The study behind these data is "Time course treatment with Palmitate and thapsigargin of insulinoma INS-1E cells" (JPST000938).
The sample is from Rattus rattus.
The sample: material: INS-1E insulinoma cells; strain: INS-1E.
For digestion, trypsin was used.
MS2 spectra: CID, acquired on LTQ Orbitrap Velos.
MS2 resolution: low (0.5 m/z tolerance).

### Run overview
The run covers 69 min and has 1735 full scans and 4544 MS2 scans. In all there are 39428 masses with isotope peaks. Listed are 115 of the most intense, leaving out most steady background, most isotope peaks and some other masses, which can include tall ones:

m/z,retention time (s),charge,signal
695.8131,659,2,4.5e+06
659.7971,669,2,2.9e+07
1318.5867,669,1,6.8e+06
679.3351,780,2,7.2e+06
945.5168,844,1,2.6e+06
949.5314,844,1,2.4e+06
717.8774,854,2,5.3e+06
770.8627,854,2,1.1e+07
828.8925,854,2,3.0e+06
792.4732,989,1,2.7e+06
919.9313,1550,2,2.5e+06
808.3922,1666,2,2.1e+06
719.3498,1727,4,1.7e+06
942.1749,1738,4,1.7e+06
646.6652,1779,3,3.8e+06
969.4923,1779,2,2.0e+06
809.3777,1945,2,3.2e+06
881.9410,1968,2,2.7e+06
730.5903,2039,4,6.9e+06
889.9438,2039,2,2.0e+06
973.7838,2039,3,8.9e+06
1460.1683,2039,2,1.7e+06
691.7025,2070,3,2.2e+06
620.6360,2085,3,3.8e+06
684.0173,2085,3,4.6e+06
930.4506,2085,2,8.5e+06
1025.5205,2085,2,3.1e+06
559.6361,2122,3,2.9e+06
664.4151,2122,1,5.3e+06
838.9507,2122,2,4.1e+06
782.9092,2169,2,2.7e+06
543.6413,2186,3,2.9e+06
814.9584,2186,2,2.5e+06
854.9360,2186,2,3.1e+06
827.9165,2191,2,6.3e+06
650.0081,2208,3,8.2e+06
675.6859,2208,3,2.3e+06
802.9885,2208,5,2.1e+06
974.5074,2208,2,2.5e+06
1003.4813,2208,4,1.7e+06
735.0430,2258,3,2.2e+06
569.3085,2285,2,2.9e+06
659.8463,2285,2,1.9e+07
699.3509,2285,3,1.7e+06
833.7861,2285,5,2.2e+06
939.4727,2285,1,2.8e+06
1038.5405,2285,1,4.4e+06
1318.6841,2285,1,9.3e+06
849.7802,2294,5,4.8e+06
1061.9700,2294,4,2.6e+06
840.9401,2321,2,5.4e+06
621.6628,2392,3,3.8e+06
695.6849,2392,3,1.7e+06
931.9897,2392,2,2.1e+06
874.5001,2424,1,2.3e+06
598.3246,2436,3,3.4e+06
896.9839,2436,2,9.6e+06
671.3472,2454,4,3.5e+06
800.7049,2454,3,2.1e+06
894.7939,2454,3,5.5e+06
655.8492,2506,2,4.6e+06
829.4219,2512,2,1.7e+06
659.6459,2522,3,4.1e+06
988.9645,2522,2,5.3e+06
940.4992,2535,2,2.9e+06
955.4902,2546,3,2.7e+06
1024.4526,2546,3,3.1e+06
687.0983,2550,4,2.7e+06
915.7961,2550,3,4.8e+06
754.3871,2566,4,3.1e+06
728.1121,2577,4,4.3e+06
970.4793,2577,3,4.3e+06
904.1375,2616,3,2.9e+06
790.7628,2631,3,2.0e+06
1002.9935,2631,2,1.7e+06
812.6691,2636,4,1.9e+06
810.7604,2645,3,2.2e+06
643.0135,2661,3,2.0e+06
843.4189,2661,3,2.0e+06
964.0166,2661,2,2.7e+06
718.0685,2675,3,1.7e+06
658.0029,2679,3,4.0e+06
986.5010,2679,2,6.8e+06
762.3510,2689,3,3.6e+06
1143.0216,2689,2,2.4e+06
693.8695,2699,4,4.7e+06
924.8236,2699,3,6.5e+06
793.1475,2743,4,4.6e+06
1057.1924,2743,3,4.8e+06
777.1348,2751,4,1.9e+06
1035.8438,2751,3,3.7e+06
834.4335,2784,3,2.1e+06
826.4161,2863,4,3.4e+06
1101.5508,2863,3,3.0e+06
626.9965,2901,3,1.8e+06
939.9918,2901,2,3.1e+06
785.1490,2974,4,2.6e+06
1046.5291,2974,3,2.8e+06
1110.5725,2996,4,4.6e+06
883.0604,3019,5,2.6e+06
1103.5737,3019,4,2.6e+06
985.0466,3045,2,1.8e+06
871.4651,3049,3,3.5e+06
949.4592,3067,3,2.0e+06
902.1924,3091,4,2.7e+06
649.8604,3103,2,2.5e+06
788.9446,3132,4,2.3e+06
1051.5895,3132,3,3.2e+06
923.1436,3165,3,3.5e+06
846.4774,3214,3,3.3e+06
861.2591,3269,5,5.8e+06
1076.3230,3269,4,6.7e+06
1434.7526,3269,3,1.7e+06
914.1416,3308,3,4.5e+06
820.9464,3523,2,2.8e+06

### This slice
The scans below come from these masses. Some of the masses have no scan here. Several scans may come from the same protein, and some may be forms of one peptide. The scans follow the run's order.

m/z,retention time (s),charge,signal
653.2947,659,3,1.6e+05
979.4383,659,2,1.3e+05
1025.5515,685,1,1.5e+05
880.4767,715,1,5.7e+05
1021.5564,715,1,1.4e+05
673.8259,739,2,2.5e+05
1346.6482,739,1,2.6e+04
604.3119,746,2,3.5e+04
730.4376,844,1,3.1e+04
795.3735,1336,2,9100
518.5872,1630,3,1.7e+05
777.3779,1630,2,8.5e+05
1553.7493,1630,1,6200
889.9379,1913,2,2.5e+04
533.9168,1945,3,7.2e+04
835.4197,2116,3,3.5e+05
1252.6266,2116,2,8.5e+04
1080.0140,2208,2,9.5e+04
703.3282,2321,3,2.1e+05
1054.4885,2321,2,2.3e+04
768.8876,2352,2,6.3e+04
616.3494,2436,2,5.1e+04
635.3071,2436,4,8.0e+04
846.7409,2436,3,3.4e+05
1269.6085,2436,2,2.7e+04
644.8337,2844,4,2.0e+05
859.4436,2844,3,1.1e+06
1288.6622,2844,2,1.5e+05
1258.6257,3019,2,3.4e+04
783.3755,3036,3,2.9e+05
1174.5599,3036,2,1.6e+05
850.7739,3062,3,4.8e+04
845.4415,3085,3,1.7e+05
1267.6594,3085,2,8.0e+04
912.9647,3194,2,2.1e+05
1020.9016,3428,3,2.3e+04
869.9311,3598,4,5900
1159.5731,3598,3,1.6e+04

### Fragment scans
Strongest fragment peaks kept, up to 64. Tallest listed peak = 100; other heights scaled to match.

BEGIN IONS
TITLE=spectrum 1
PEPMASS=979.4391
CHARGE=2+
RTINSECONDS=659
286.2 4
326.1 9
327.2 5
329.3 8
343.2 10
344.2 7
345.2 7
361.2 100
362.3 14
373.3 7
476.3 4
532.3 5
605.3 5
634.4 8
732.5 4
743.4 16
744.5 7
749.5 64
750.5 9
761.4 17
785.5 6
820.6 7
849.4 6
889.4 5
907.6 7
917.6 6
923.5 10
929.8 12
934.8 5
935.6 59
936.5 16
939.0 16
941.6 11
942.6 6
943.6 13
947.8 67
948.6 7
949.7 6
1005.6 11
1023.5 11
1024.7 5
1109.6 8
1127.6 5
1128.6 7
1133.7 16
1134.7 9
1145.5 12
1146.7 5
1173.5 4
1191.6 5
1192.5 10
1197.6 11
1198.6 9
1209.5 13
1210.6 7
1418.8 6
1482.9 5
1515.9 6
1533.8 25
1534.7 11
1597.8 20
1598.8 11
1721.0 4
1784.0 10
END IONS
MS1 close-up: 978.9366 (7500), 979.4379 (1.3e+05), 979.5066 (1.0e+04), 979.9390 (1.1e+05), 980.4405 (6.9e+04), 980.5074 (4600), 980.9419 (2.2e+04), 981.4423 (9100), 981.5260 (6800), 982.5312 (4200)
Interpretation: [iTRAQ8plex]-TVEDADM[Oxidation]DREDGER - firm
Marked peaks: 286.2 [y2-H2O] | 343.2 [y3-H2O] | 361.2 [y3] | 362.3 [y3 13C] | 476.3 [y4] | 634.4 [b3] | 743.4 [y6-H2O] | 749.5 [b4] | 750.5 [b4 13C] | 761.4 [y6] | 820.6 [b5] | 907.6 [a6] | 917.6 [b6-H2O] | 935.6 [b6] | 936.5 [b6 13C] | 1005.6 [y8-H2O] | 1023.5 [y8] | 1024.7 [y8 13C] | 1191.6 [y10-H2O] | 1192.5 [y10-NH3] | 1197.6 [b8] | 1198.6 [b8 13C] | 1209.5 [y10] | 1210.6 [y10 13C] | 1482.9 [b10] | 1597.8 [b11] | 1598.8 [b11 13C] | 1784.0 [b13]

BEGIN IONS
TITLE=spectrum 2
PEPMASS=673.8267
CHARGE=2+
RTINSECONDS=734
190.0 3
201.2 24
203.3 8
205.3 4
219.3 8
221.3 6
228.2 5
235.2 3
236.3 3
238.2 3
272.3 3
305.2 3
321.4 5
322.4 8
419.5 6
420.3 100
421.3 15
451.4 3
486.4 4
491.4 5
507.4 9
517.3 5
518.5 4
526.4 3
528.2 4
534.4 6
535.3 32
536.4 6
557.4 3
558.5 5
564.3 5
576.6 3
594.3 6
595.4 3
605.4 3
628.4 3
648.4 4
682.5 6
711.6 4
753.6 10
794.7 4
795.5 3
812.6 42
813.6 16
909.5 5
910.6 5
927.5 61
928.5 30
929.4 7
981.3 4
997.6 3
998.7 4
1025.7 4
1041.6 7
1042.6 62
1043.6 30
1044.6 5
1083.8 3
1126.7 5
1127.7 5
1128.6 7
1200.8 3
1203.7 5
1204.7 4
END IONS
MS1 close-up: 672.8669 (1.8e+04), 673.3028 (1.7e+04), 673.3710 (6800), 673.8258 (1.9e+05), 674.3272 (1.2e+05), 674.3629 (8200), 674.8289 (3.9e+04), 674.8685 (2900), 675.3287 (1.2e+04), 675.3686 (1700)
Interpretation: [iTRAQ8plex]-N[Deamidated]DFASGTSSR - firm
Marked peaks: 420.3 [b1] | 421.3 [b1 13C] | 507.4 [y5 or a2] | 517.3 [b2-H2O] | 535.3 [b2] | 536.4 [b2 13C] | 594.3 [y6] | 595.4 [y6 13C] | 648.4 [y7-NH3] | 682.5 [b3] | 753.6 [b4] | 812.6 [y8] | 813.6 [y8 13C] | 909.5 [y9-H2O] | 910.6 [y9-NH3] | 927.5 [y9] | 928.5 [y9 13C] | 998.7 [b7]

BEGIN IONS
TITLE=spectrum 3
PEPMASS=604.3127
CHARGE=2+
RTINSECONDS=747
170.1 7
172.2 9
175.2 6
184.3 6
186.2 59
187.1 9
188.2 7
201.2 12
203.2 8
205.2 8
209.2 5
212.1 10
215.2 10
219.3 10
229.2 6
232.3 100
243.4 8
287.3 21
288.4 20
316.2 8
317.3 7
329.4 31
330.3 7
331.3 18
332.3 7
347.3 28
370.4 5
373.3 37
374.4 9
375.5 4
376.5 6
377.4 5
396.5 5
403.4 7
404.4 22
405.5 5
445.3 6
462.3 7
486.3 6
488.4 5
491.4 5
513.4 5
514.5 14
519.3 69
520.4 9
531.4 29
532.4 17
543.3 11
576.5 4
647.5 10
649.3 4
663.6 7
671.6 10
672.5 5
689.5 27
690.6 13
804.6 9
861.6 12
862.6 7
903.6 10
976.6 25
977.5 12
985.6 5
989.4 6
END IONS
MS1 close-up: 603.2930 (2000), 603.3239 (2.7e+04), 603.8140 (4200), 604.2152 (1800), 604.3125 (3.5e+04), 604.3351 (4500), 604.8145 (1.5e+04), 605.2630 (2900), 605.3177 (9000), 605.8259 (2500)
Interpretation: [iTRAQ8plex]-VDQVDDGR - firm
Marked peaks: 175.2 [y1] | 215.2 [y2-NH3] | 232.3 [y2] | 329.4 [y3-H2O] | 347.3 [y3] | 376.5 [a1] | 404.4 [b1] | 405.5 [b1 13C] | 445.3 [y4-NH3] | 462.3 [y4] | 491.4 [a2] | 519.3 [b2] | 520.4 [b2 13C] | 647.5 [b3] | 689.5 [y6] | 690.6 [y6 13C] | 804.6 [y7] | 861.6 [b5] | 862.6 [b5 13C] | 976.6 [b6] | 977.5 [b6 13C]

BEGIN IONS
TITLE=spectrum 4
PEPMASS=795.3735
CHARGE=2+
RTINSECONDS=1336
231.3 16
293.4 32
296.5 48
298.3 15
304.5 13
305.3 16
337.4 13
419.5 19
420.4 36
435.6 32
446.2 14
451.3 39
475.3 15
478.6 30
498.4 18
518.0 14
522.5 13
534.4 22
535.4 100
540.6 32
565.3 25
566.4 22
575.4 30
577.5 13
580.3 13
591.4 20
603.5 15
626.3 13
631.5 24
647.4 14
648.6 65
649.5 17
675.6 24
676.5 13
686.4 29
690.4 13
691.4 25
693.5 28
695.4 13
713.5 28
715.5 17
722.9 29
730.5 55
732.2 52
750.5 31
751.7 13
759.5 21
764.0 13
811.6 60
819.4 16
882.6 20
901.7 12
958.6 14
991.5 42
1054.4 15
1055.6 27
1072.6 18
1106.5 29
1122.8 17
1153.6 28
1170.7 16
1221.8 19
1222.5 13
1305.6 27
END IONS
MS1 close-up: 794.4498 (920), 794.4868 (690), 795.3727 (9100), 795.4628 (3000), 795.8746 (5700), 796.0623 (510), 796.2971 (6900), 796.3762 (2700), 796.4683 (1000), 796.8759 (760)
Interpretation: [iTRAQ8plex]-DDLYAEQM[Oxidation]ER - firm
Marked peaks: 420.4 [b1] | 451.3 [y3] | 535.4 [b2] | 648.6 [b3] | 649.5 [b3 13C] | 690.4 [y5-H2O] | 691.4 [y5-NH3] | 811.6 [b4] | 882.6 [b5] | 1055.6 [y8] | 1153.6 [y9-NH3] | 1170.7 [y9]

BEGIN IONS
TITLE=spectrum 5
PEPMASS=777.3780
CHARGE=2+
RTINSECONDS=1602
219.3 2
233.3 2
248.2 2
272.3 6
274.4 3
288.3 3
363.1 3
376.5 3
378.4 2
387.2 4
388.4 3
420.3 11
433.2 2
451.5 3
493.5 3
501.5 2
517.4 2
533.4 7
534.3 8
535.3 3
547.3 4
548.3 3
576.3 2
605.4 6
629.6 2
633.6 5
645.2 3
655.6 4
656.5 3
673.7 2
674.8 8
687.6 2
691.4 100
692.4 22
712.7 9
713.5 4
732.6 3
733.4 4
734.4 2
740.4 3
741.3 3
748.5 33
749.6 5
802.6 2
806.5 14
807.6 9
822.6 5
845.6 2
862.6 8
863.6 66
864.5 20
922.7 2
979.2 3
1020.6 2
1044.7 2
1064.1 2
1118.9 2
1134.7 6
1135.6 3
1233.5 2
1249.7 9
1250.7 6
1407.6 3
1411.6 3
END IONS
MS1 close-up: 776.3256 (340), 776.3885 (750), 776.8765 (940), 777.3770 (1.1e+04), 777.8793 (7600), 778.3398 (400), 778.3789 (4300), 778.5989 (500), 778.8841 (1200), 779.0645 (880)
Interpretation: [iTRAQ8plex]-DNVDDPTGNFR - firm
Marked peaks: 420.3 [b1] | 493.5 [y4] | 517.4 [b2-NH3] | 534.3 [b2] | 535.3 [b2 13C] | 605.4 [a3] | 633.6 [b3] | 691.4 [y6] | 692.4 [y6 13C] | 748.5 [b4] | 749.6 [b4 13C] | 806.5 [y7] | 807.6 [y7 13C] | 845.6 [b5-H2O] | 863.6 [b5] | 864.5 [b5 13C] | 1044.7 [b7-NH3] | 1134.7 [y10] | 1135.6 [y10 13C]

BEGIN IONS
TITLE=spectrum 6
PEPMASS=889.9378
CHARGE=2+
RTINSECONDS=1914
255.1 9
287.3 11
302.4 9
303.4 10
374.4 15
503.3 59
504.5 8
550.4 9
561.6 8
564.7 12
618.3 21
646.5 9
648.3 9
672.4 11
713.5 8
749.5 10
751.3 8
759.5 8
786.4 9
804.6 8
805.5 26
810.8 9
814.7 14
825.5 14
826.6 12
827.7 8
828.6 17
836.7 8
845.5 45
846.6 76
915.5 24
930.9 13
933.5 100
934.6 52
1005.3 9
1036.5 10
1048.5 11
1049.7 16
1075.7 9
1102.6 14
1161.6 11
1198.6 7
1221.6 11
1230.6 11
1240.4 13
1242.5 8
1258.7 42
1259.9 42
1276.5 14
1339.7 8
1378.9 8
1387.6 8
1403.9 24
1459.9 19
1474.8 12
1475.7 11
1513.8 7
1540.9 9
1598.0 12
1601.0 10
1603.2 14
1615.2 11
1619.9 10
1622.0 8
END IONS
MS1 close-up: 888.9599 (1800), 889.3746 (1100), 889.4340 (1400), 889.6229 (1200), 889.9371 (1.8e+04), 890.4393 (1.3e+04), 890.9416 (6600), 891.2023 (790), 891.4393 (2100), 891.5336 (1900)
Interpretation: [iTRAQ8plex]-SIP[Oxidation]LDEGEDEAQR - speculative
Marked peaks: 303.4 [y2] | 374.4 [y3 or y6^2+] | 503.3 [y4] | 618.3 [y5 or b3] | 713.5 [b4-H2O] | 786.4 [y7-H2O] | 804.6 [y7] | 828.6 [b5-H2O] | 846.6 [b5] | 915.5 [y8-H2O] | 933.5 [y8] | 934.6 [y8 13C] | 1048.5 [y9] | 1161.6 [y10 or b8] | 1258.7 [b9-H2O] | 1259.9 [b9-H2O 13C] | 1276.5 [b9] | 1387.6 [y12 or b10-H2O]

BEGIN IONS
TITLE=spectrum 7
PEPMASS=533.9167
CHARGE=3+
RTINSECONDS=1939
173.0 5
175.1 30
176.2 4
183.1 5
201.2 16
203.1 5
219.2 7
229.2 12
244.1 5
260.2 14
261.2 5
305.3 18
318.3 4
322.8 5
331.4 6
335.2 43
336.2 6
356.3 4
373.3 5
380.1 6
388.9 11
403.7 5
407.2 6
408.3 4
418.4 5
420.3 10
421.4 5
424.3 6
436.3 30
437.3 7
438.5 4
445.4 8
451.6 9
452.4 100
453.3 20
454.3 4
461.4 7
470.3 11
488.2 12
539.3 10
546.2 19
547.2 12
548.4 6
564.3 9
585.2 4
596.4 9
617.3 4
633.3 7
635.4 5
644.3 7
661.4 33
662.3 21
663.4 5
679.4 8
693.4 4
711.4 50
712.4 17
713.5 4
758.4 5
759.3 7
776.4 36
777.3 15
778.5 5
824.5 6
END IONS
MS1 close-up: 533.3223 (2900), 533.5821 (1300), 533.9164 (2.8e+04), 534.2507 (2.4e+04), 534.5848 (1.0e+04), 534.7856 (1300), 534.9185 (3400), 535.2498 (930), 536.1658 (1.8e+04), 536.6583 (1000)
Interpretation: [iTRAQ8plex]-FSGDLDD[Dehydrated]QTC[Carbamidomethyl]R - tentative; or [iTRAQ8plex]-FSGDLD[Dehydrated]DQTC[Carbamidomethyl]R - speculative
The peaks do not settle the modification site.
Marked peaks, taking the likeliest candidate: 175.1 [y1] | 331.4 [y5^2+] | 335.2 [y2] | 388.9 [y6^2+] | 424.3 [a1] | 436.3 [y3] | 437.3 [y3 13C] | 445.4 [y7^2+] | 452.4 [b1] | 453.3 [b1 13C] | 470.3 [b6^2+] | 539.3 [b2] | 546.2 [y4-H2O] | 564.3 [y4] | 596.4 [b3] | 661.4 [y5] | 693.4 [b4-H2O] | 711.4 [b4] | 712.4 [b4 13C] | 758.4 [y6-H2O] | 776.4 [y6] | 777.3 [y6 13C] | 824.5 [b5]

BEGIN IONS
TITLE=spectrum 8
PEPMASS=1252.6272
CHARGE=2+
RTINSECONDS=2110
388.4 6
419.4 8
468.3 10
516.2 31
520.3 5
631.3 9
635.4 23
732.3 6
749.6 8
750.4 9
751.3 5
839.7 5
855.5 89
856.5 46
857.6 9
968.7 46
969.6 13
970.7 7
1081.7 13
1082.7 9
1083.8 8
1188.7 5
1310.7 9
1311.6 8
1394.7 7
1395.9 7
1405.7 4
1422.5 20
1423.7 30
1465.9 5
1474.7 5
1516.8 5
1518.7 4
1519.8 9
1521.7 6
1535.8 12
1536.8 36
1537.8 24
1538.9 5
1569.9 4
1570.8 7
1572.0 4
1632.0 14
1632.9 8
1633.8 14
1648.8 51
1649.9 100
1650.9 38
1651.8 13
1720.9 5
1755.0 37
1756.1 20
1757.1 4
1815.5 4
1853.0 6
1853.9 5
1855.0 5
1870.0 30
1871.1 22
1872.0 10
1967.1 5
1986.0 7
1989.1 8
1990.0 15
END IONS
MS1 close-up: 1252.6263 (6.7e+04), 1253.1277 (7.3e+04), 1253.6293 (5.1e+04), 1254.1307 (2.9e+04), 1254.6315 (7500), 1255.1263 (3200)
Interpretation: [iTRAQ8plex]-NTN[Deamidated]DANSC[Carbamidomethyl]QIIIPQNQVNR - good
Marked peaks: 388.4 [y3] | 419.4 [b1] | 516.2 [y4] | 520.3 [b2] | 635.4 [b3] | 732.3 [b4-H2O] | 750.4 [b4] | 751.3 [b4 13C] | 855.5 [y7] | 856.5 [y7 13C] | 968.7 [y8] | 969.6 [y8 13C] | 1081.7 [y9] | 1082.7 [y9 13C] | 1310.7 [b9] | 1311.6 [b9 13C] | 1405.7 [b10-H2O] | 1423.7 [b10] | 1465.9 [y12-NH3] | 1518.7 [b11-H2O] | 1519.8 [b11-NH3] | 1536.8 [b11] | 1537.8 [b11 13C] | 1569.9 [y13] | 1632.0 [b12-H2O] | 1632.9 [b12-H2O 13C] | 1649.9 [b12] | 1650.9 [b12 13C] | 1755.0 [y15] | 1756.1 [y15 13C] | 1853.0 [y16-NH3] | 1853.9 [y16-NH3 13C] | 1870.0 [y16] | 1871.1 [y16 13C] | 1989.1 [b15]

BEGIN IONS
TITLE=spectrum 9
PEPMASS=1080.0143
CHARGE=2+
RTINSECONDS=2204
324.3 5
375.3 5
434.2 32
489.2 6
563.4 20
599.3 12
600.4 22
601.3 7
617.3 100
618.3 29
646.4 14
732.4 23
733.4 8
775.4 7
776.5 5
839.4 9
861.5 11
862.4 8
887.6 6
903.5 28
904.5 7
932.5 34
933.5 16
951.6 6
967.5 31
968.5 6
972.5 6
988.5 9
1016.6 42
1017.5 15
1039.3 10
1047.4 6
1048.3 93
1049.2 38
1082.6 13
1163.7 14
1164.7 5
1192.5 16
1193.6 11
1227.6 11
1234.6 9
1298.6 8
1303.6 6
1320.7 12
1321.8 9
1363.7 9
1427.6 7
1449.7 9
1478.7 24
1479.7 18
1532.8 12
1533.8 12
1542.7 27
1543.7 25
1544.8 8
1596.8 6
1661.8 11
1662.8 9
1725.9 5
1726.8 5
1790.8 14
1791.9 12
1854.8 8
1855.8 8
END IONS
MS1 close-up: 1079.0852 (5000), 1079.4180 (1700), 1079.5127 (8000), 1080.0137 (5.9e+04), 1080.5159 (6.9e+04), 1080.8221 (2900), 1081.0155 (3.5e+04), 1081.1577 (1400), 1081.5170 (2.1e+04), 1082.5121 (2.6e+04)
Interpretation: [iTRAQ8plex]-EEM[Oxidation]EQLFAEDQGGVTR - firm
Marked peaks: 375.3 [y3] | 434.2 [b1] | 489.2 [y5] | 563.4 [b2] | 599.3 [y6-H2O] | 600.4 [y6-NH3] | 601.3 [y6-NH3 13C] | 617.3 [y6] | 618.3 [y6 13C] | 732.4 [y7] | 733.4 [y7 13C] | 839.4 [b4] | 861.5 [y8] | 862.4 [y8 13C] | 932.5 [y9] | 933.5 [y9 13C] | 967.5 [b5] | 968.5 [b5 13C] | 1192.5 [y11] | 1193.6 [y11 13C] | 1227.6 [b7] | 1298.6 [b8] | 1303.6 [y12-NH3] | 1320.7 [y12] | 1321.8 [y12 13C] | 1427.6 [b9] | 1449.7 [y13] | 1542.7 [b10] | 1543.7 [b10 13C] | 1596.8 [y14] | 1725.9 [y15] | 1726.8 [y15 13C]

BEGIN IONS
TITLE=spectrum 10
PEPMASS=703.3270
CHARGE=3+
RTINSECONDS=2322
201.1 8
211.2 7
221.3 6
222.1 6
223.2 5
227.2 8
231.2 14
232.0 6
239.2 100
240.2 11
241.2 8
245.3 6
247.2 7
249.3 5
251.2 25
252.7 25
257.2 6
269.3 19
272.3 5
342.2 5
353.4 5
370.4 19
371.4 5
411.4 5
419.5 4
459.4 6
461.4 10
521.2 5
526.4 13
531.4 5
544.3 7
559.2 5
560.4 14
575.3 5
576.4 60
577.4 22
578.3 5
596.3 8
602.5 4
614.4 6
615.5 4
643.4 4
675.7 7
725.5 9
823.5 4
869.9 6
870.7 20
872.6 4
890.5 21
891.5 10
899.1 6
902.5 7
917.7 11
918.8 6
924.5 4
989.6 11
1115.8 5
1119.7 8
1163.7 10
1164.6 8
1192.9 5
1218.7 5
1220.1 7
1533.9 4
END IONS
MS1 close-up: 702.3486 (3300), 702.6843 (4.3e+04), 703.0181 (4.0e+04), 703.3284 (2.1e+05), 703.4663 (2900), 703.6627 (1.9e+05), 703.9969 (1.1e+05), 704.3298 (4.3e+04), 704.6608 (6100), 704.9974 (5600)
Interpretation: [iTRAQ8plex]-RDPEDSDVFEEDTHL - firm
Marked peaks: 231.2 [b1^2+] | 251.2 [y2-H2O] | 269.3 [y2] | 370.4 [y3] | 371.4 [y3 13C] | 459.4 [b5^2+] | 461.4 [b1] | 560.4 [b7^2+] | 576.4 [b2] | 577.4 [b2 13C] | 614.4 [y5] | 869.9 [b12^2+] | 890.5 [y7] | 891.5 [y7 13C] | 917.7 [b5] | 918.8 [b5 13C] | 989.6 [y8] | 1119.7 [b7] | 1218.7 [b8]

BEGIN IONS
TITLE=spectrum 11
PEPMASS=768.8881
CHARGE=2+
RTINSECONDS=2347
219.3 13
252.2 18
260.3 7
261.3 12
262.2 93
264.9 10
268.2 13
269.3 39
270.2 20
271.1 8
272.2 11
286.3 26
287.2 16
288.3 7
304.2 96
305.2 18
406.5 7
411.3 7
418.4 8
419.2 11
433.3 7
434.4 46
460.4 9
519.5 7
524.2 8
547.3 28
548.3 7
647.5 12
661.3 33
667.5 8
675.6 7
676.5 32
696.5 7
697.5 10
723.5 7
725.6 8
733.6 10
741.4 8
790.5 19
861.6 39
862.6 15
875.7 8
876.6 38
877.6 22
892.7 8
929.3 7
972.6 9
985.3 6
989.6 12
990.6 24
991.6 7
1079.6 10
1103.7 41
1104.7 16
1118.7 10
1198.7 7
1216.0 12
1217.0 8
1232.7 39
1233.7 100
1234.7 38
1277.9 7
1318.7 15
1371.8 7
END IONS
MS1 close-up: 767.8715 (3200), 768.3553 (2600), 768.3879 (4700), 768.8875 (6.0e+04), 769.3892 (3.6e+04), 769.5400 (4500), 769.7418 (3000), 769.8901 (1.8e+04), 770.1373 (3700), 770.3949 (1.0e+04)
Interpretation: [iTRAQ8plex]-ELEAELEDER - firm
Marked peaks: 286.3 [y2-H2O] | 304.2 [y2] | 406.5 [a1] | 419.2 [y3] | 434.4 [b1] | 519.5 [a2] | 548.3 [y4] | 661.3 [y5] | 676.5 [b3] | 790.5 [y6] | 861.6 [y7] | 862.6 [y7 13C] | 876.6 [b5] | 877.6 [b5 13C] | 972.6 [y8-H2O or b6-NH3] | 989.6 [b6] | 990.6 [y8] | 991.6 [y8 13C] | 1103.7 [y9] | 1104.7 [y9 13C] | 1118.7 [b7] | 1233.7 [b8] | 1234.7 [b8 13C]

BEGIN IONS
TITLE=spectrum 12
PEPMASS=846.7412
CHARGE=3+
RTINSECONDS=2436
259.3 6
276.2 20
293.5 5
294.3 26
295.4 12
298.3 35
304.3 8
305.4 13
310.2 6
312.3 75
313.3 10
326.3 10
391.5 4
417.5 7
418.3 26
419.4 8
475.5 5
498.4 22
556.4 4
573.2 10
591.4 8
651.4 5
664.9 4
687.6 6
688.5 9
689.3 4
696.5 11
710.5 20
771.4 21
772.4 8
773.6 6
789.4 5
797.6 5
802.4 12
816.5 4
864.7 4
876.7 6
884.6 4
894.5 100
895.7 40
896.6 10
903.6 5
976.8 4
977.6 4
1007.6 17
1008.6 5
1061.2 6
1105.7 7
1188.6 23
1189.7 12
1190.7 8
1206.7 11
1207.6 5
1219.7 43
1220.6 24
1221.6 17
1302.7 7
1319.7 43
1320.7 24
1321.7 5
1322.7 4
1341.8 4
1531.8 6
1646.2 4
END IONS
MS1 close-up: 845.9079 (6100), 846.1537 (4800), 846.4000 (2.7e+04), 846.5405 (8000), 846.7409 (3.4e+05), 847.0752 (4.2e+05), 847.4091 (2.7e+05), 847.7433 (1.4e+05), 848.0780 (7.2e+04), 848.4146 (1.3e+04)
Interpretation: [iTRAQ8plex]-IGPDC[Carbamidomethyl]EETLPDLPSPDADHR - firm
Marked peaks: 294.3 [y2-H2O] | 312.3 [y2] | 418.3 [b1] | 419.4 [b1 13C] | 475.5 [b2] | 498.4 [y4] | 687.6 [b4] | 710.5 [y6] | 797.6 [y7] | 894.5 [y8] | 895.7 [y8 13C] | 1007.6 [y9] | 1008.6 [y9 13C] | 1061.2 [y19^2+] | 1188.6 [b8-H2O] | 1189.7 [b8-H2O 13C] | 1206.7 [b8] | 1207.6 [b8 13C] | 1219.7 [y11] | 1220.6 [y11 13C] | 1319.7 [b9] | 1320.7 [b9 13C] | 1531.8 [b11]

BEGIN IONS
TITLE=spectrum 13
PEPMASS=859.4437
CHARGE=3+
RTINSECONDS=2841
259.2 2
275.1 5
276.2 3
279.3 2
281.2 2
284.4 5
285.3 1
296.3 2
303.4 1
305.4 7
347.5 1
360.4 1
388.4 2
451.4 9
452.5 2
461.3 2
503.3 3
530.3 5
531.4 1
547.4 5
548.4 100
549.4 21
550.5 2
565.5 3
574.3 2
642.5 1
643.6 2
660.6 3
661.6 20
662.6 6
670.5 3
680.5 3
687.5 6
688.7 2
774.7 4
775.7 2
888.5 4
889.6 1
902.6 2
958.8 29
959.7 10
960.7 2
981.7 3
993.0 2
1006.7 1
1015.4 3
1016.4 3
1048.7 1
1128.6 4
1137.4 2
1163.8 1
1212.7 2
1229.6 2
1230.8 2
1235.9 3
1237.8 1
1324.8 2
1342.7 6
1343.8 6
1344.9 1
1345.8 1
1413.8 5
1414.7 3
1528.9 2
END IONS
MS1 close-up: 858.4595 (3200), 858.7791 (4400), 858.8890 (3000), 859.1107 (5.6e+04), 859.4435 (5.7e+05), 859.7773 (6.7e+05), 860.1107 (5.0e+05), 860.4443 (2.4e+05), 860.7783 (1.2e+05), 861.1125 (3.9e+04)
Interpretation: [iTRAQ8plex]-FLDGDEM[Oxidation]TLADC[Carbamidomethyl]NLLPK[iTRAQ8plex] - firm
Marked peaks: 451.4 [y1] | 530.3 [y2-H2O] | 531.4 [y2-H2O 13C] | 547.4 [b2-H2O] | 548.4 [y2] | 549.4 [y2 13C] | 565.5 [b2] | 661.6 [y3] | 662.6 [y3 13C] | 680.5 [b3] | 774.7 [y4] | 775.7 [y4 13C] | 888.5 [y5] | 889.6 [y5 13C] | 958.8 [b14^2+] | 981.7 [b6] | 1128.6 [b7] | 1229.6 [b8] | 1230.8 [b8 13C] | 1342.7 [b9] | 1343.8 [b9 13C] | 1413.8 [b10] | 1414.7 [b10 13C]

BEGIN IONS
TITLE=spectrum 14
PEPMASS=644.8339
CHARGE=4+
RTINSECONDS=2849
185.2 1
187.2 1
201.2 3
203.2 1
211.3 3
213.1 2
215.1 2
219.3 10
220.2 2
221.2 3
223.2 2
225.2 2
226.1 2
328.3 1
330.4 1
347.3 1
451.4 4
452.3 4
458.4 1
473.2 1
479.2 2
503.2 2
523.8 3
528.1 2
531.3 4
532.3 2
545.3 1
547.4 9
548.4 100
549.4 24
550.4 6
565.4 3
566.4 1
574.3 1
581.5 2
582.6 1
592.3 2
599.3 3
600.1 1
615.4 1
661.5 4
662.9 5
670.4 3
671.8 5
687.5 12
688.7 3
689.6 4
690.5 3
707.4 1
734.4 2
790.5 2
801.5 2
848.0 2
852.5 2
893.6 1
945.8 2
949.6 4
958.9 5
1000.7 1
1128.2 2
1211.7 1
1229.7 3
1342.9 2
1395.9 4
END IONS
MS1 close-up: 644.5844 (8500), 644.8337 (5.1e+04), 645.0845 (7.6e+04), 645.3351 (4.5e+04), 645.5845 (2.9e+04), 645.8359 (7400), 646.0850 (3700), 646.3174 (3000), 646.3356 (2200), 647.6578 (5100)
The same neutral mass as scan 13, in a different charge state and at about the same time. Recurring here: that scan's b2, b8, y1, y2 and y3.
Interpretation: [iTRAQ8plex]-FLDGDEM[Oxidation]TLADC[Carbamidomethyl]NLLPK[iTRAQ8plex] - firm
Marked peaks: 451.4 [y1] | 547.4 [b2-H2O] | 548.4 [y2] | 549.4 [y2 13C] | 565.4 [b2] | 566.4 [b2 13C] | 661.5 [y3] | 662.9 [b9-H2O^2+] | 671.8 [b9^2+] | 852.5 [b5] | 1229.7 [b8]

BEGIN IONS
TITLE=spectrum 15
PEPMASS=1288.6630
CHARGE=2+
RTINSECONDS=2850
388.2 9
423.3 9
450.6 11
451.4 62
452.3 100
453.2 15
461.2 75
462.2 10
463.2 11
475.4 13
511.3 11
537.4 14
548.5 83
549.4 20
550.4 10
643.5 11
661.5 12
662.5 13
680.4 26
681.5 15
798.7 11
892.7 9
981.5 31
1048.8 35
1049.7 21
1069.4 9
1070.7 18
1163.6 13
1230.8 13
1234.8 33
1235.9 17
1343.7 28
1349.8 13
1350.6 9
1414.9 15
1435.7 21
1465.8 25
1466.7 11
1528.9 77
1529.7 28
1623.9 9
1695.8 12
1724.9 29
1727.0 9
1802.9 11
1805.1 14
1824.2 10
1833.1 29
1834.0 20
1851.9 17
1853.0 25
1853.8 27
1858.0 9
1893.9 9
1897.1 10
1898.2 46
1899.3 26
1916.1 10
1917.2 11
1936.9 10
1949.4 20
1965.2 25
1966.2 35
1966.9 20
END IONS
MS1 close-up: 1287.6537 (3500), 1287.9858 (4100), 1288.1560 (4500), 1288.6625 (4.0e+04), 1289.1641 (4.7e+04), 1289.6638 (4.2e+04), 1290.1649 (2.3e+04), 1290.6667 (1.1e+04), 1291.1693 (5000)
Same neutral mass as scan 13, at another charge and at about the same time. Shared peaks include scan 13's b3, b6, y1, y2 and y3.
Interpretation: [iTRAQ8plex]-FLDGDEM[Oxidation]TLADC[Carbamidomethyl]NLLPK[iTRAQ8plex] - firm
Marked peaks: 451.4 [y1] | 452.3 [b1] | 453.2 [b1 13C] | 537.4 [a2] | 548.5 [y2] | 549.4 [y2 13C] | 643.5 [y3-H2O] | 661.5 [y3] | 662.5 [b3-H2O] | 680.4 [b3] | 681.5 [b3 13C] | 798.7 [y11^2+] | 981.5 [b6] | 1048.8 [y6] | 1049.7 [y6 13C] | 1163.6 [y7] | 1234.8 [y8] | 1235.9 [y8 13C] | 1528.9 [b11] | 1529.7 [b11 13C] | 1724.9 [y12] | 1802.9 [b13] | 1897.1 [y14] | 1916.1 [b14] | 1917.2 [b14 13C]

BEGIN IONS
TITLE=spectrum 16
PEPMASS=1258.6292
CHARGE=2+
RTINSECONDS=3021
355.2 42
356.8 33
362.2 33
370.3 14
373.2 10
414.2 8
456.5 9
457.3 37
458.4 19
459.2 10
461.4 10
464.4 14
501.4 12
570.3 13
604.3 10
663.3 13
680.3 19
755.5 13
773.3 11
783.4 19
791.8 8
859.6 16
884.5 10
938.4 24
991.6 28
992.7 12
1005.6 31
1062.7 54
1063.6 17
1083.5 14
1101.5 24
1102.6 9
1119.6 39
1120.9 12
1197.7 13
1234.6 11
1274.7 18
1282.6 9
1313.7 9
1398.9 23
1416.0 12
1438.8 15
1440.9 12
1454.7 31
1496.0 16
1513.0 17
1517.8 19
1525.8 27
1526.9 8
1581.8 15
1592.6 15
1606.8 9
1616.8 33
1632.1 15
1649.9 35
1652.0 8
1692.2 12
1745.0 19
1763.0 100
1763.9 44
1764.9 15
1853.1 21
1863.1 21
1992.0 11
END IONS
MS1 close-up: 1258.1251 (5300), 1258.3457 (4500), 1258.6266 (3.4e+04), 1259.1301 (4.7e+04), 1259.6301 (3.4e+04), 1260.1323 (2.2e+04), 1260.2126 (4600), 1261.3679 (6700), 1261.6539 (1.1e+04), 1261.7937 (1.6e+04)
Interpretation: [iTRAQ8plex]-GFQQILAGDYDHLPEQAFY - tentative
Marked peaks: 362.2 [b1] | 991.6 [b6] | 992.7 [b6 13C] | 1062.7 [b7] | 1063.6 [b7 13C] | 1101.5 [y9-H2O or b8-H2O] | 1119.6 [y9] | 1234.6 [b9] | 1282.6 [y10] | 1454.7 [y12] | 1513.0 [b11] | 1525.8 [y13] | 1526.9 [y13 13C] | 1649.9 [b12] | 1745.0 [b13-H2O] | 1763.0 [b13] | 1763.9 [b13 13C]

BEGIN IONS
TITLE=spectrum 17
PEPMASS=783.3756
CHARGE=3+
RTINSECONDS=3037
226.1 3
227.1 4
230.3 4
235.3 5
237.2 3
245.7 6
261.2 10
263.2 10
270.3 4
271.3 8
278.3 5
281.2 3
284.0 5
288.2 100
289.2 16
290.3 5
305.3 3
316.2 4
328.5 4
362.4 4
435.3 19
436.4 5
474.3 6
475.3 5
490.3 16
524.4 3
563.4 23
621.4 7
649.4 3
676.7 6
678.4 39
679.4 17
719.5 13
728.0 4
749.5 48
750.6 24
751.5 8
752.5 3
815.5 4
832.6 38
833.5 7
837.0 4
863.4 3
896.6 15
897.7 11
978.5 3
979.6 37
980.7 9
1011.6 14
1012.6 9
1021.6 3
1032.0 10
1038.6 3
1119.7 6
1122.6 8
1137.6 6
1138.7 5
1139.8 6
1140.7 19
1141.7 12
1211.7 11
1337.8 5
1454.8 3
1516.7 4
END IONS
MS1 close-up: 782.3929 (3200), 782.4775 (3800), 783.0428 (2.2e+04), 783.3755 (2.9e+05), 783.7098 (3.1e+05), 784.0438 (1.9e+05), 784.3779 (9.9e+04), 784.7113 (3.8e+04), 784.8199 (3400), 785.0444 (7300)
Interpretation: [iTRAQ8plex]-GQNDLM[Oxidation]GTAEDFADQFLR - firm
Marked peaks: 270.3 [y2-H2O] | 271.3 [y2-NH3] | 288.2 [y2] | 362.4 [b1] | 435.3 [y3] | 436.4 [y3 13C] | 490.3 [b2] | 563.4 [y4] | 678.4 [y5] | 679.4 [y5 13C] | 719.5 [b4] | 749.5 [y6] | 750.6 [y6 13C] | 832.6 [b5] | 833.5 [b5 13C] | 896.6 [y7] | 897.7 [y7 13C] | 979.6 [b6] | 980.7 [b6 13C] | 1011.6 [y8] | 1012.6 [y8 13C] | 1119.7 [b8-H2O] | 1137.6 [b8] | 1138.7 [b8 13C] | 1140.7 [y9] | 1141.7 [y9 13C] | 1211.7 [y10] | 1337.8 [b10] | 1516.7 [y13]

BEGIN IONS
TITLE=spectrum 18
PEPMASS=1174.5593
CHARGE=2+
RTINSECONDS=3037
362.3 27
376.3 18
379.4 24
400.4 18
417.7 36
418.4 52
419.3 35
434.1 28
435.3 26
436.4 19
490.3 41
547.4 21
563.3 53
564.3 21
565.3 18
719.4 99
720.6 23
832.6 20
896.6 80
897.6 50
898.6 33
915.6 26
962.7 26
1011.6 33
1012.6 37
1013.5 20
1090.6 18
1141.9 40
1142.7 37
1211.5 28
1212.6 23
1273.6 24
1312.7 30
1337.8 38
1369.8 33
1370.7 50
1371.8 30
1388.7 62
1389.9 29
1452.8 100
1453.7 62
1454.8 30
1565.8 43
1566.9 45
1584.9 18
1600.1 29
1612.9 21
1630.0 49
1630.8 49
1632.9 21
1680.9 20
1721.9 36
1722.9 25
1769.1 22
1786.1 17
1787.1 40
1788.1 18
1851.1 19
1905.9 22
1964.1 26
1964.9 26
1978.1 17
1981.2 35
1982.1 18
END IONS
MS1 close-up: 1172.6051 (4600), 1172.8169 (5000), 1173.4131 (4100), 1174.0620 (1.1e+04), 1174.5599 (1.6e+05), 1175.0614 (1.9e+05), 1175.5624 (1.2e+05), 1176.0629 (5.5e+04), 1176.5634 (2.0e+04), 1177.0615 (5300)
Same neutral mass as scan 17, in a different charge state and at about the same time. Recurring here: scan 17's b4, b5, b10, y3, y4, y7, y8 and y10.
Interpretation: [iTRAQ8plex]-GQNDLM[Oxidation]GTAEDFADQFLR - firm
Marked peaks: 362.3 [b1] | 435.3 [y3] | 490.3 [b2] | 563.3 [y4] | 564.3 [y4 13C] | 719.4 [b4] | 720.6 [b4 13C] | 832.6 [b5] | 896.6 [y7] | 897.6 [y7 13C] | 962.7 [b6-NH3] | 1011.6 [y8] | 1211.5 [y10] | 1212.6 [y10 13C] | 1312.7 [y11] | 1337.8 [b10] | 1369.8 [y12] | 1452.8 [b11] | 1453.7 [b11 13C] | 1600.1 [b12] | 1612.9 [y14-NH3] | 1630.0 [y14] | 1630.8 [y14 13C] | 1786.1 [b14]

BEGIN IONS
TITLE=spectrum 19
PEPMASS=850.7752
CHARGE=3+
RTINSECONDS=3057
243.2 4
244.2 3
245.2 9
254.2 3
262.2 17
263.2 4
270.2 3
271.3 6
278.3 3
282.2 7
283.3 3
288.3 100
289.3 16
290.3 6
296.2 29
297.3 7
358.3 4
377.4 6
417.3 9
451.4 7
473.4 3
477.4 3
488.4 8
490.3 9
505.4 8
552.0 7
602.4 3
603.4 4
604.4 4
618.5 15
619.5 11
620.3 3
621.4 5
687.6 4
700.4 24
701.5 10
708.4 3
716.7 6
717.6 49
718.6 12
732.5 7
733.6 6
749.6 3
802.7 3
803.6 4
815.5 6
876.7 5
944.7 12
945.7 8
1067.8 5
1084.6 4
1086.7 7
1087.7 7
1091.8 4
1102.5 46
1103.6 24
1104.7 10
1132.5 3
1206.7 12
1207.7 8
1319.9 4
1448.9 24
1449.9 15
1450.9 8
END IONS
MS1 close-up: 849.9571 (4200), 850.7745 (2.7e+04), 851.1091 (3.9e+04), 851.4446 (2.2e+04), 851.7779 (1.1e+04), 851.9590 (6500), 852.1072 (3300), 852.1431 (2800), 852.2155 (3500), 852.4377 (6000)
Interpretation: [iTRAQ8plex]-SLLVINFDLEP[Oxidation]EC[Carbamidomethyl]PDAELR - tentative; or [iTRAQ8plex]-SLLVINFDLEPEC[Carbamidomethyl]P[Oxidation]DAELR - speculative
The peaks do not settle the modification site.
Marked peaks, taking the likeliest candidate: 270.2 [y2-H2O] | 271.3 [y2-NH3] | 288.3 [y2] | 417.3 [y3] | 477.4 [a2] | 488.4 [y4] | 505.4 [b2] | 552.0 [y9^2+] | 603.4 [y5] | 618.5 [b3] | 700.4 [y6] | 701.5 [y6 13C] | 717.6 [b4] | 718.6 [b4 13C] | 802.7 [a5] | 944.7 [b6] | 945.7 [b6 13C] | 1067.8 [b16^2+] | 1091.8 [b7] | 1102.5 [y9] | 1103.6 [y9 13C] | 1206.7 [b8] | 1207.7 [b8 13C] | 1319.9 [b9] | 1448.9 [b10] | 1449.9 [b10 13C]

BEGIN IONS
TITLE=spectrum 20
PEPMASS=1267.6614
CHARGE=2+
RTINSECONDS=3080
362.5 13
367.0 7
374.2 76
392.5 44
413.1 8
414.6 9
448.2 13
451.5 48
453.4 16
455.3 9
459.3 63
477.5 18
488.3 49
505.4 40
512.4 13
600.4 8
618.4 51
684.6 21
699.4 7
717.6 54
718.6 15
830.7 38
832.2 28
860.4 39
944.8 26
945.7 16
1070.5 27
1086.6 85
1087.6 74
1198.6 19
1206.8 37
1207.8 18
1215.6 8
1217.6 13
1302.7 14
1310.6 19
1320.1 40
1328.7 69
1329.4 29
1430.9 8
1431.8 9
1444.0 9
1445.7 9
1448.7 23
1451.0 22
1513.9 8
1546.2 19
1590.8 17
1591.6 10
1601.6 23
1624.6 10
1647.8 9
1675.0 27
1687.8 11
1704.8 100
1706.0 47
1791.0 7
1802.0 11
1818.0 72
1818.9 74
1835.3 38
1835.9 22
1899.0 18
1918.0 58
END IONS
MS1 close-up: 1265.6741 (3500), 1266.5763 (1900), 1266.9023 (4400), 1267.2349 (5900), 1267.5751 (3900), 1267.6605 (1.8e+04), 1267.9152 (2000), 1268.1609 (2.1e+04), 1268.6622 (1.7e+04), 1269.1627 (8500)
Interpretation: [iTRAQ8plex]-SLLVINFDLEPEC[Carbamidomethyl]PDAELR - firm
Marked peaks: 392.5 [b1] | 477.5 [a2] | 488.3 [y4] | 505.4 [b2] | 618.4 [b3] | 699.4 [b4-H2O] | 717.6 [b4] | 718.6 [b4 13C] | 830.7 [b5] | 860.4 [y7] | 944.8 [b6] | 945.7 [b6 13C] | 1086.6 [y9] | 1087.6 [y9 13C] | 1198.6 [y10-NH3] | 1206.8 [b8] | 1207.8 [b8 13C] | 1215.6 [y10] | 1328.7 [y11] | 1430.9 [b10-H2O] | 1431.8 [b10-NH3] | 1590.8 [y13] | 1591.6 [y13 13C] | 1675.0 [b12] | 1687.8 [y14-NH3] | 1704.8 [y14] | 1706.0 [y14 13C] | 1818.0 [y15] | 1818.9 [y15 13C] | 1899.0 [y16-H2O]

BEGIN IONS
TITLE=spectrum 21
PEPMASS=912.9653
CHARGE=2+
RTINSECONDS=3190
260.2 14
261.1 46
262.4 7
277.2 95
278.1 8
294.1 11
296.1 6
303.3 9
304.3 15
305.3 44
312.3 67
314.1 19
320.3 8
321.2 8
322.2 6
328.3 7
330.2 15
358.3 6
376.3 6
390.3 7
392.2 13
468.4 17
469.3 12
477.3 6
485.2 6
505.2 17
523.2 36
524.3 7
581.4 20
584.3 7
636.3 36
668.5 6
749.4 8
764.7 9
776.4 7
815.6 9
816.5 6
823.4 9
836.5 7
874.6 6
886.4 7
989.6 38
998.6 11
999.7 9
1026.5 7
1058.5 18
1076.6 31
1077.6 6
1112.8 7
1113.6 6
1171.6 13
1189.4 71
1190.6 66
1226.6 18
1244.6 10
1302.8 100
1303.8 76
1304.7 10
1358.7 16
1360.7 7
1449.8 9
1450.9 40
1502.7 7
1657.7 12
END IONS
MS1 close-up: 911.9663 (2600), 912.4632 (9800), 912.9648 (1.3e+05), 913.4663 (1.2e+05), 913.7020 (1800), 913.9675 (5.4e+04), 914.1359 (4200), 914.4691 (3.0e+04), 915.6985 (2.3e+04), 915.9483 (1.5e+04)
Interpretation: [iTRAQ8plex]-YLSM[Oxidation]SSSIIFEDI - firm
Marked peaks: 358.3 [y3-H2O] | 376.3 [y3] | 468.4 [b1] | 505.2 [y4-H2O] | 523.2 [y4] | 524.3 [y4 13C] | 581.4 [b2] | 636.3 [y5] | 668.5 [b3] | 749.4 [y6] | 815.6 [b4] | 836.5 [y7] | 874.6 [a5] | 989.6 [b6] | 1058.5 [b7-H2O] | 1076.6 [b7] | 1077.6 [b7 13C] | 1171.6 [b8-H2O] | 1226.6 [y11-H2O] | 1244.6 [y11] | 1302.8 [b9] | 1303.8 [b9 13C] | 1449.8 [b10]

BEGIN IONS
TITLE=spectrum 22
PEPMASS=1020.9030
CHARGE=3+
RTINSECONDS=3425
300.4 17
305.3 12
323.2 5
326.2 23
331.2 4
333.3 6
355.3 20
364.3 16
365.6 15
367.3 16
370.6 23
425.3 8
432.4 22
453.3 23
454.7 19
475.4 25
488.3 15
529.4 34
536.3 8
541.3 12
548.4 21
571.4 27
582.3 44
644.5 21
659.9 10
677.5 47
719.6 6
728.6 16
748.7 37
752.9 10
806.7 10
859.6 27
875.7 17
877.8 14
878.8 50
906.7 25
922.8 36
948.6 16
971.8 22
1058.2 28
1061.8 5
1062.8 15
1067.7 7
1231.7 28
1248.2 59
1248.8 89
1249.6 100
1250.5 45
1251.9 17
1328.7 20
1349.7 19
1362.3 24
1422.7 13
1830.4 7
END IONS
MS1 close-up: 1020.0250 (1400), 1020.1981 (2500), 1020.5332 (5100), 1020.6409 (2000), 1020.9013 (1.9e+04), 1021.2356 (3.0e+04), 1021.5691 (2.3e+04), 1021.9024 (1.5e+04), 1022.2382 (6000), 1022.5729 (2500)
Interpretation: no reliable match

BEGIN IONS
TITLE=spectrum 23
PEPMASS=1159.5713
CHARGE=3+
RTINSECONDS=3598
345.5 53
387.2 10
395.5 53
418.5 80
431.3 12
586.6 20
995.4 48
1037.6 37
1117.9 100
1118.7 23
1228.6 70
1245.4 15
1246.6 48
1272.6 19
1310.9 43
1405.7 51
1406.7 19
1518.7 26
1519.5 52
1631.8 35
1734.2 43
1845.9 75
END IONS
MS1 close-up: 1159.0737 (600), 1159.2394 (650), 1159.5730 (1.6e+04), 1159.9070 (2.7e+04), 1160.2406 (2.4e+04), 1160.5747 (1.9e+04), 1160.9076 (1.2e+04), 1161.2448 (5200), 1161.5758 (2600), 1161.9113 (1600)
Interpretation: [iTRAQ8plex]-LSDC[Carbamidomethyl]SLGDSASTSFLLLC[Carbamidomethyl]QC[Carbamidomethyl]LEELQGIR - good
Marked peaks: 345.5 [y3] | 418.5 [b1] | 586.6 [y5] | 1037.6 [b7] | 1117.9 [y9] | 1118.7 [y9 13C] | 1228.6 [y10-NH3] | 1245.4 [y10] | 1310.9 [b10] | 1405.7 [y11] | 1406.7 [y11 13C] | 1518.7 [y12] | 1631.8 [y13] | 1845.9 [b15]

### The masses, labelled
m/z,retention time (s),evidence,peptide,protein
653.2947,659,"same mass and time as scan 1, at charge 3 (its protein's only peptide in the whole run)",[iTRAQ8plex]-TVEDADM[Oxidation]DREDGER,Anapc5 (rests on one peptide)
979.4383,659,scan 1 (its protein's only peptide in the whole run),[iTRAQ8plex]-TVEDADM[Oxidation]DREDGER,Anapc5 (rests on one peptide)
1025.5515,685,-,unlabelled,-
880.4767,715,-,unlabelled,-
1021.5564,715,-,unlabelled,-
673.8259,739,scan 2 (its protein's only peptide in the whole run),[iTRAQ8plex]-N[Deamidated]DFASGTSSR,Gpd2 (rests on one peptide)
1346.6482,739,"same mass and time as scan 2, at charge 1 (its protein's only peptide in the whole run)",[iTRAQ8plex]-N[Deamidated]DFASGTSSR,Gpd2 (rests on one peptide)
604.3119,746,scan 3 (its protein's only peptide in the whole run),[iTRAQ8plex]-VDQVDDGR,Sun1 (rests on one peptide)
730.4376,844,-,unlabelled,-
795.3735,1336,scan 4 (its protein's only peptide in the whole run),[iTRAQ8plex]-DDLYAEQM[Oxidation]ER,Supt16h (rests on one peptide)
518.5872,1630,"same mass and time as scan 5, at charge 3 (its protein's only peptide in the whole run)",[iTRAQ8plex]-DNVDDPTGNFR,Lman2 (rests on one peptide)
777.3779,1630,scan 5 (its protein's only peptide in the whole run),[iTRAQ8plex]-DNVDDPTGNFR,Lman2 (rests on one peptide)
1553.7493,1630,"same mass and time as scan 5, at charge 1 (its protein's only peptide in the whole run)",[iTRAQ8plex]-DNVDDPTGNFR,Lman2 (rests on one peptide)
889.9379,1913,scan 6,[iTRAQ8plex]-SIP[Oxidation]LDEGEDEAQR (only a guess),"a variant or close relative of Dync1h1, if the peptide is right"
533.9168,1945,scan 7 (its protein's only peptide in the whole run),[iTRAQ8plex]-FSGDLDD[Dehydrated]QTC[Carbamidomethyl]R (site uncertain),Ssb (rests on one peptide)
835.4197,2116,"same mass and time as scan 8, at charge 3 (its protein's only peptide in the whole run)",[iTRAQ8plex]-NTN[Deamidated]DANSC[Carbamidomethyl]QIIIPQNQVNR,Gdi1 (or a close relative) (rests on one peptide)
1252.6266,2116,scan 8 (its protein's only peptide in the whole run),[iTRAQ8plex]-NTN[Deamidated]DANSC[Carbamidomethyl]QIIIPQNQVNR,Gdi1 (or a close relative) (rests on one peptide)
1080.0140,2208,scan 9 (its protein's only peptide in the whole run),[iTRAQ8plex]-EEM[Oxidation]EQLFAEDQGGVTR,Trip11 (rests on one peptide)
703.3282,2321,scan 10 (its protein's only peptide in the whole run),[iTRAQ8plex]-RDPEDSDVFEEDTHL,Podxl2 (rests on one peptide)
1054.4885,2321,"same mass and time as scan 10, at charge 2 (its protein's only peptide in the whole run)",[iTRAQ8plex]-RDPEDSDVFEEDTHL,Podxl2 (rests on one peptide)
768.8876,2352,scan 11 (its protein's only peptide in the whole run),[iTRAQ8plex]-ELEAELEDER,Myh10 (rests on one peptide)
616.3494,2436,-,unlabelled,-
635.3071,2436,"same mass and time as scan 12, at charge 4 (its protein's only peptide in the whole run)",[iTRAQ8plex]-IGPDC[Carbamidomethyl]EETLPDLPSPDADHR,Zw10 (rests on one peptide)
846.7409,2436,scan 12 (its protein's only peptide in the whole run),[iTRAQ8plex]-IGPDC[Carbamidomethyl]EETLPDLPSPDADHR,Zw10 (rests on one peptide)
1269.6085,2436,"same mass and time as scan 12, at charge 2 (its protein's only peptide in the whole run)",[iTRAQ8plex]-IGPDC[Carbamidomethyl]EETLPDLPSPDADHR,Zw10 (rests on one peptide)
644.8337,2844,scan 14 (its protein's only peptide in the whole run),[iTRAQ8plex]-FLDGDEM[Oxidation]TLADC[Carbamidomethyl]NLLPK[iTRAQ8plex],Clic4 (rests on one peptide)
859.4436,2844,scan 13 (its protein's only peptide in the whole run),[iTRAQ8plex]-FLDGDEM[Oxidation]TLADC[Carbamidomethyl]NLLPK[iTRAQ8plex],Clic4 (rests on one peptide)
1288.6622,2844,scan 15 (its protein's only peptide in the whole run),[iTRAQ8plex]-FLDGDEM[Oxidation]TLADC[Carbamidomethyl]NLLPK[iTRAQ8plex],Clic4 (rests on one peptide)
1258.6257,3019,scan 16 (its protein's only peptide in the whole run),[iTRAQ8plex]-GFQQILAGDYDHLPEQAFY (uncertain),"Atp5f1b, if the peptide is right (rests on one peptide)"
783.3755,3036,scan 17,[iTRAQ8plex]-GQNDLM[Oxidation]GTAEDFADQFLR,Surf4
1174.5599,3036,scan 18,[iTRAQ8plex]-GQNDLM[Oxidation]GTAEDFADQFLR,Surf4
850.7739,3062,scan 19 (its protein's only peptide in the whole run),[iTRAQ8plex]-SLLVINFDLEP[Oxidation]EC[Carbamidomethyl]PDAELR (only a guess),"Sphkap, if the peptide is right (rests on one peptide)"
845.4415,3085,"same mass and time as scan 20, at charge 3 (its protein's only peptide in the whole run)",[iTRAQ8plex]-SLLVINFDLEPEC[Carbamidomethyl]PDAELR,Sphkap (rests on one peptide)
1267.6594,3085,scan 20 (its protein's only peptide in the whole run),[iTRAQ8plex]-SLLVINFDLEPEC[Carbamidomethyl]PDAELR,Sphkap (rests on one peptide)
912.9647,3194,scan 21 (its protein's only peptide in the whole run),[iTRAQ8plex]-YLSM[Oxidation]SSSIIFEDI,Lmbrd2 (rests on one peptide)
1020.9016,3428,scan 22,unlabelled,-
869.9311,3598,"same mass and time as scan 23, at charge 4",[iTRAQ8plex]-LSDC[Carbamidomethyl]SLGDSASTSFLLLC[Carbamidomethyl]QC[Carbamidomethyl]LEELQGIR,Pdcd11
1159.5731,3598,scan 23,[iTRAQ8plex]-LSDC[Carbamidomethyl]SLGDSASTSFLLLC[Carbamidomethyl]QC[Carbamidomethyl]LEELQGIR,Pdcd11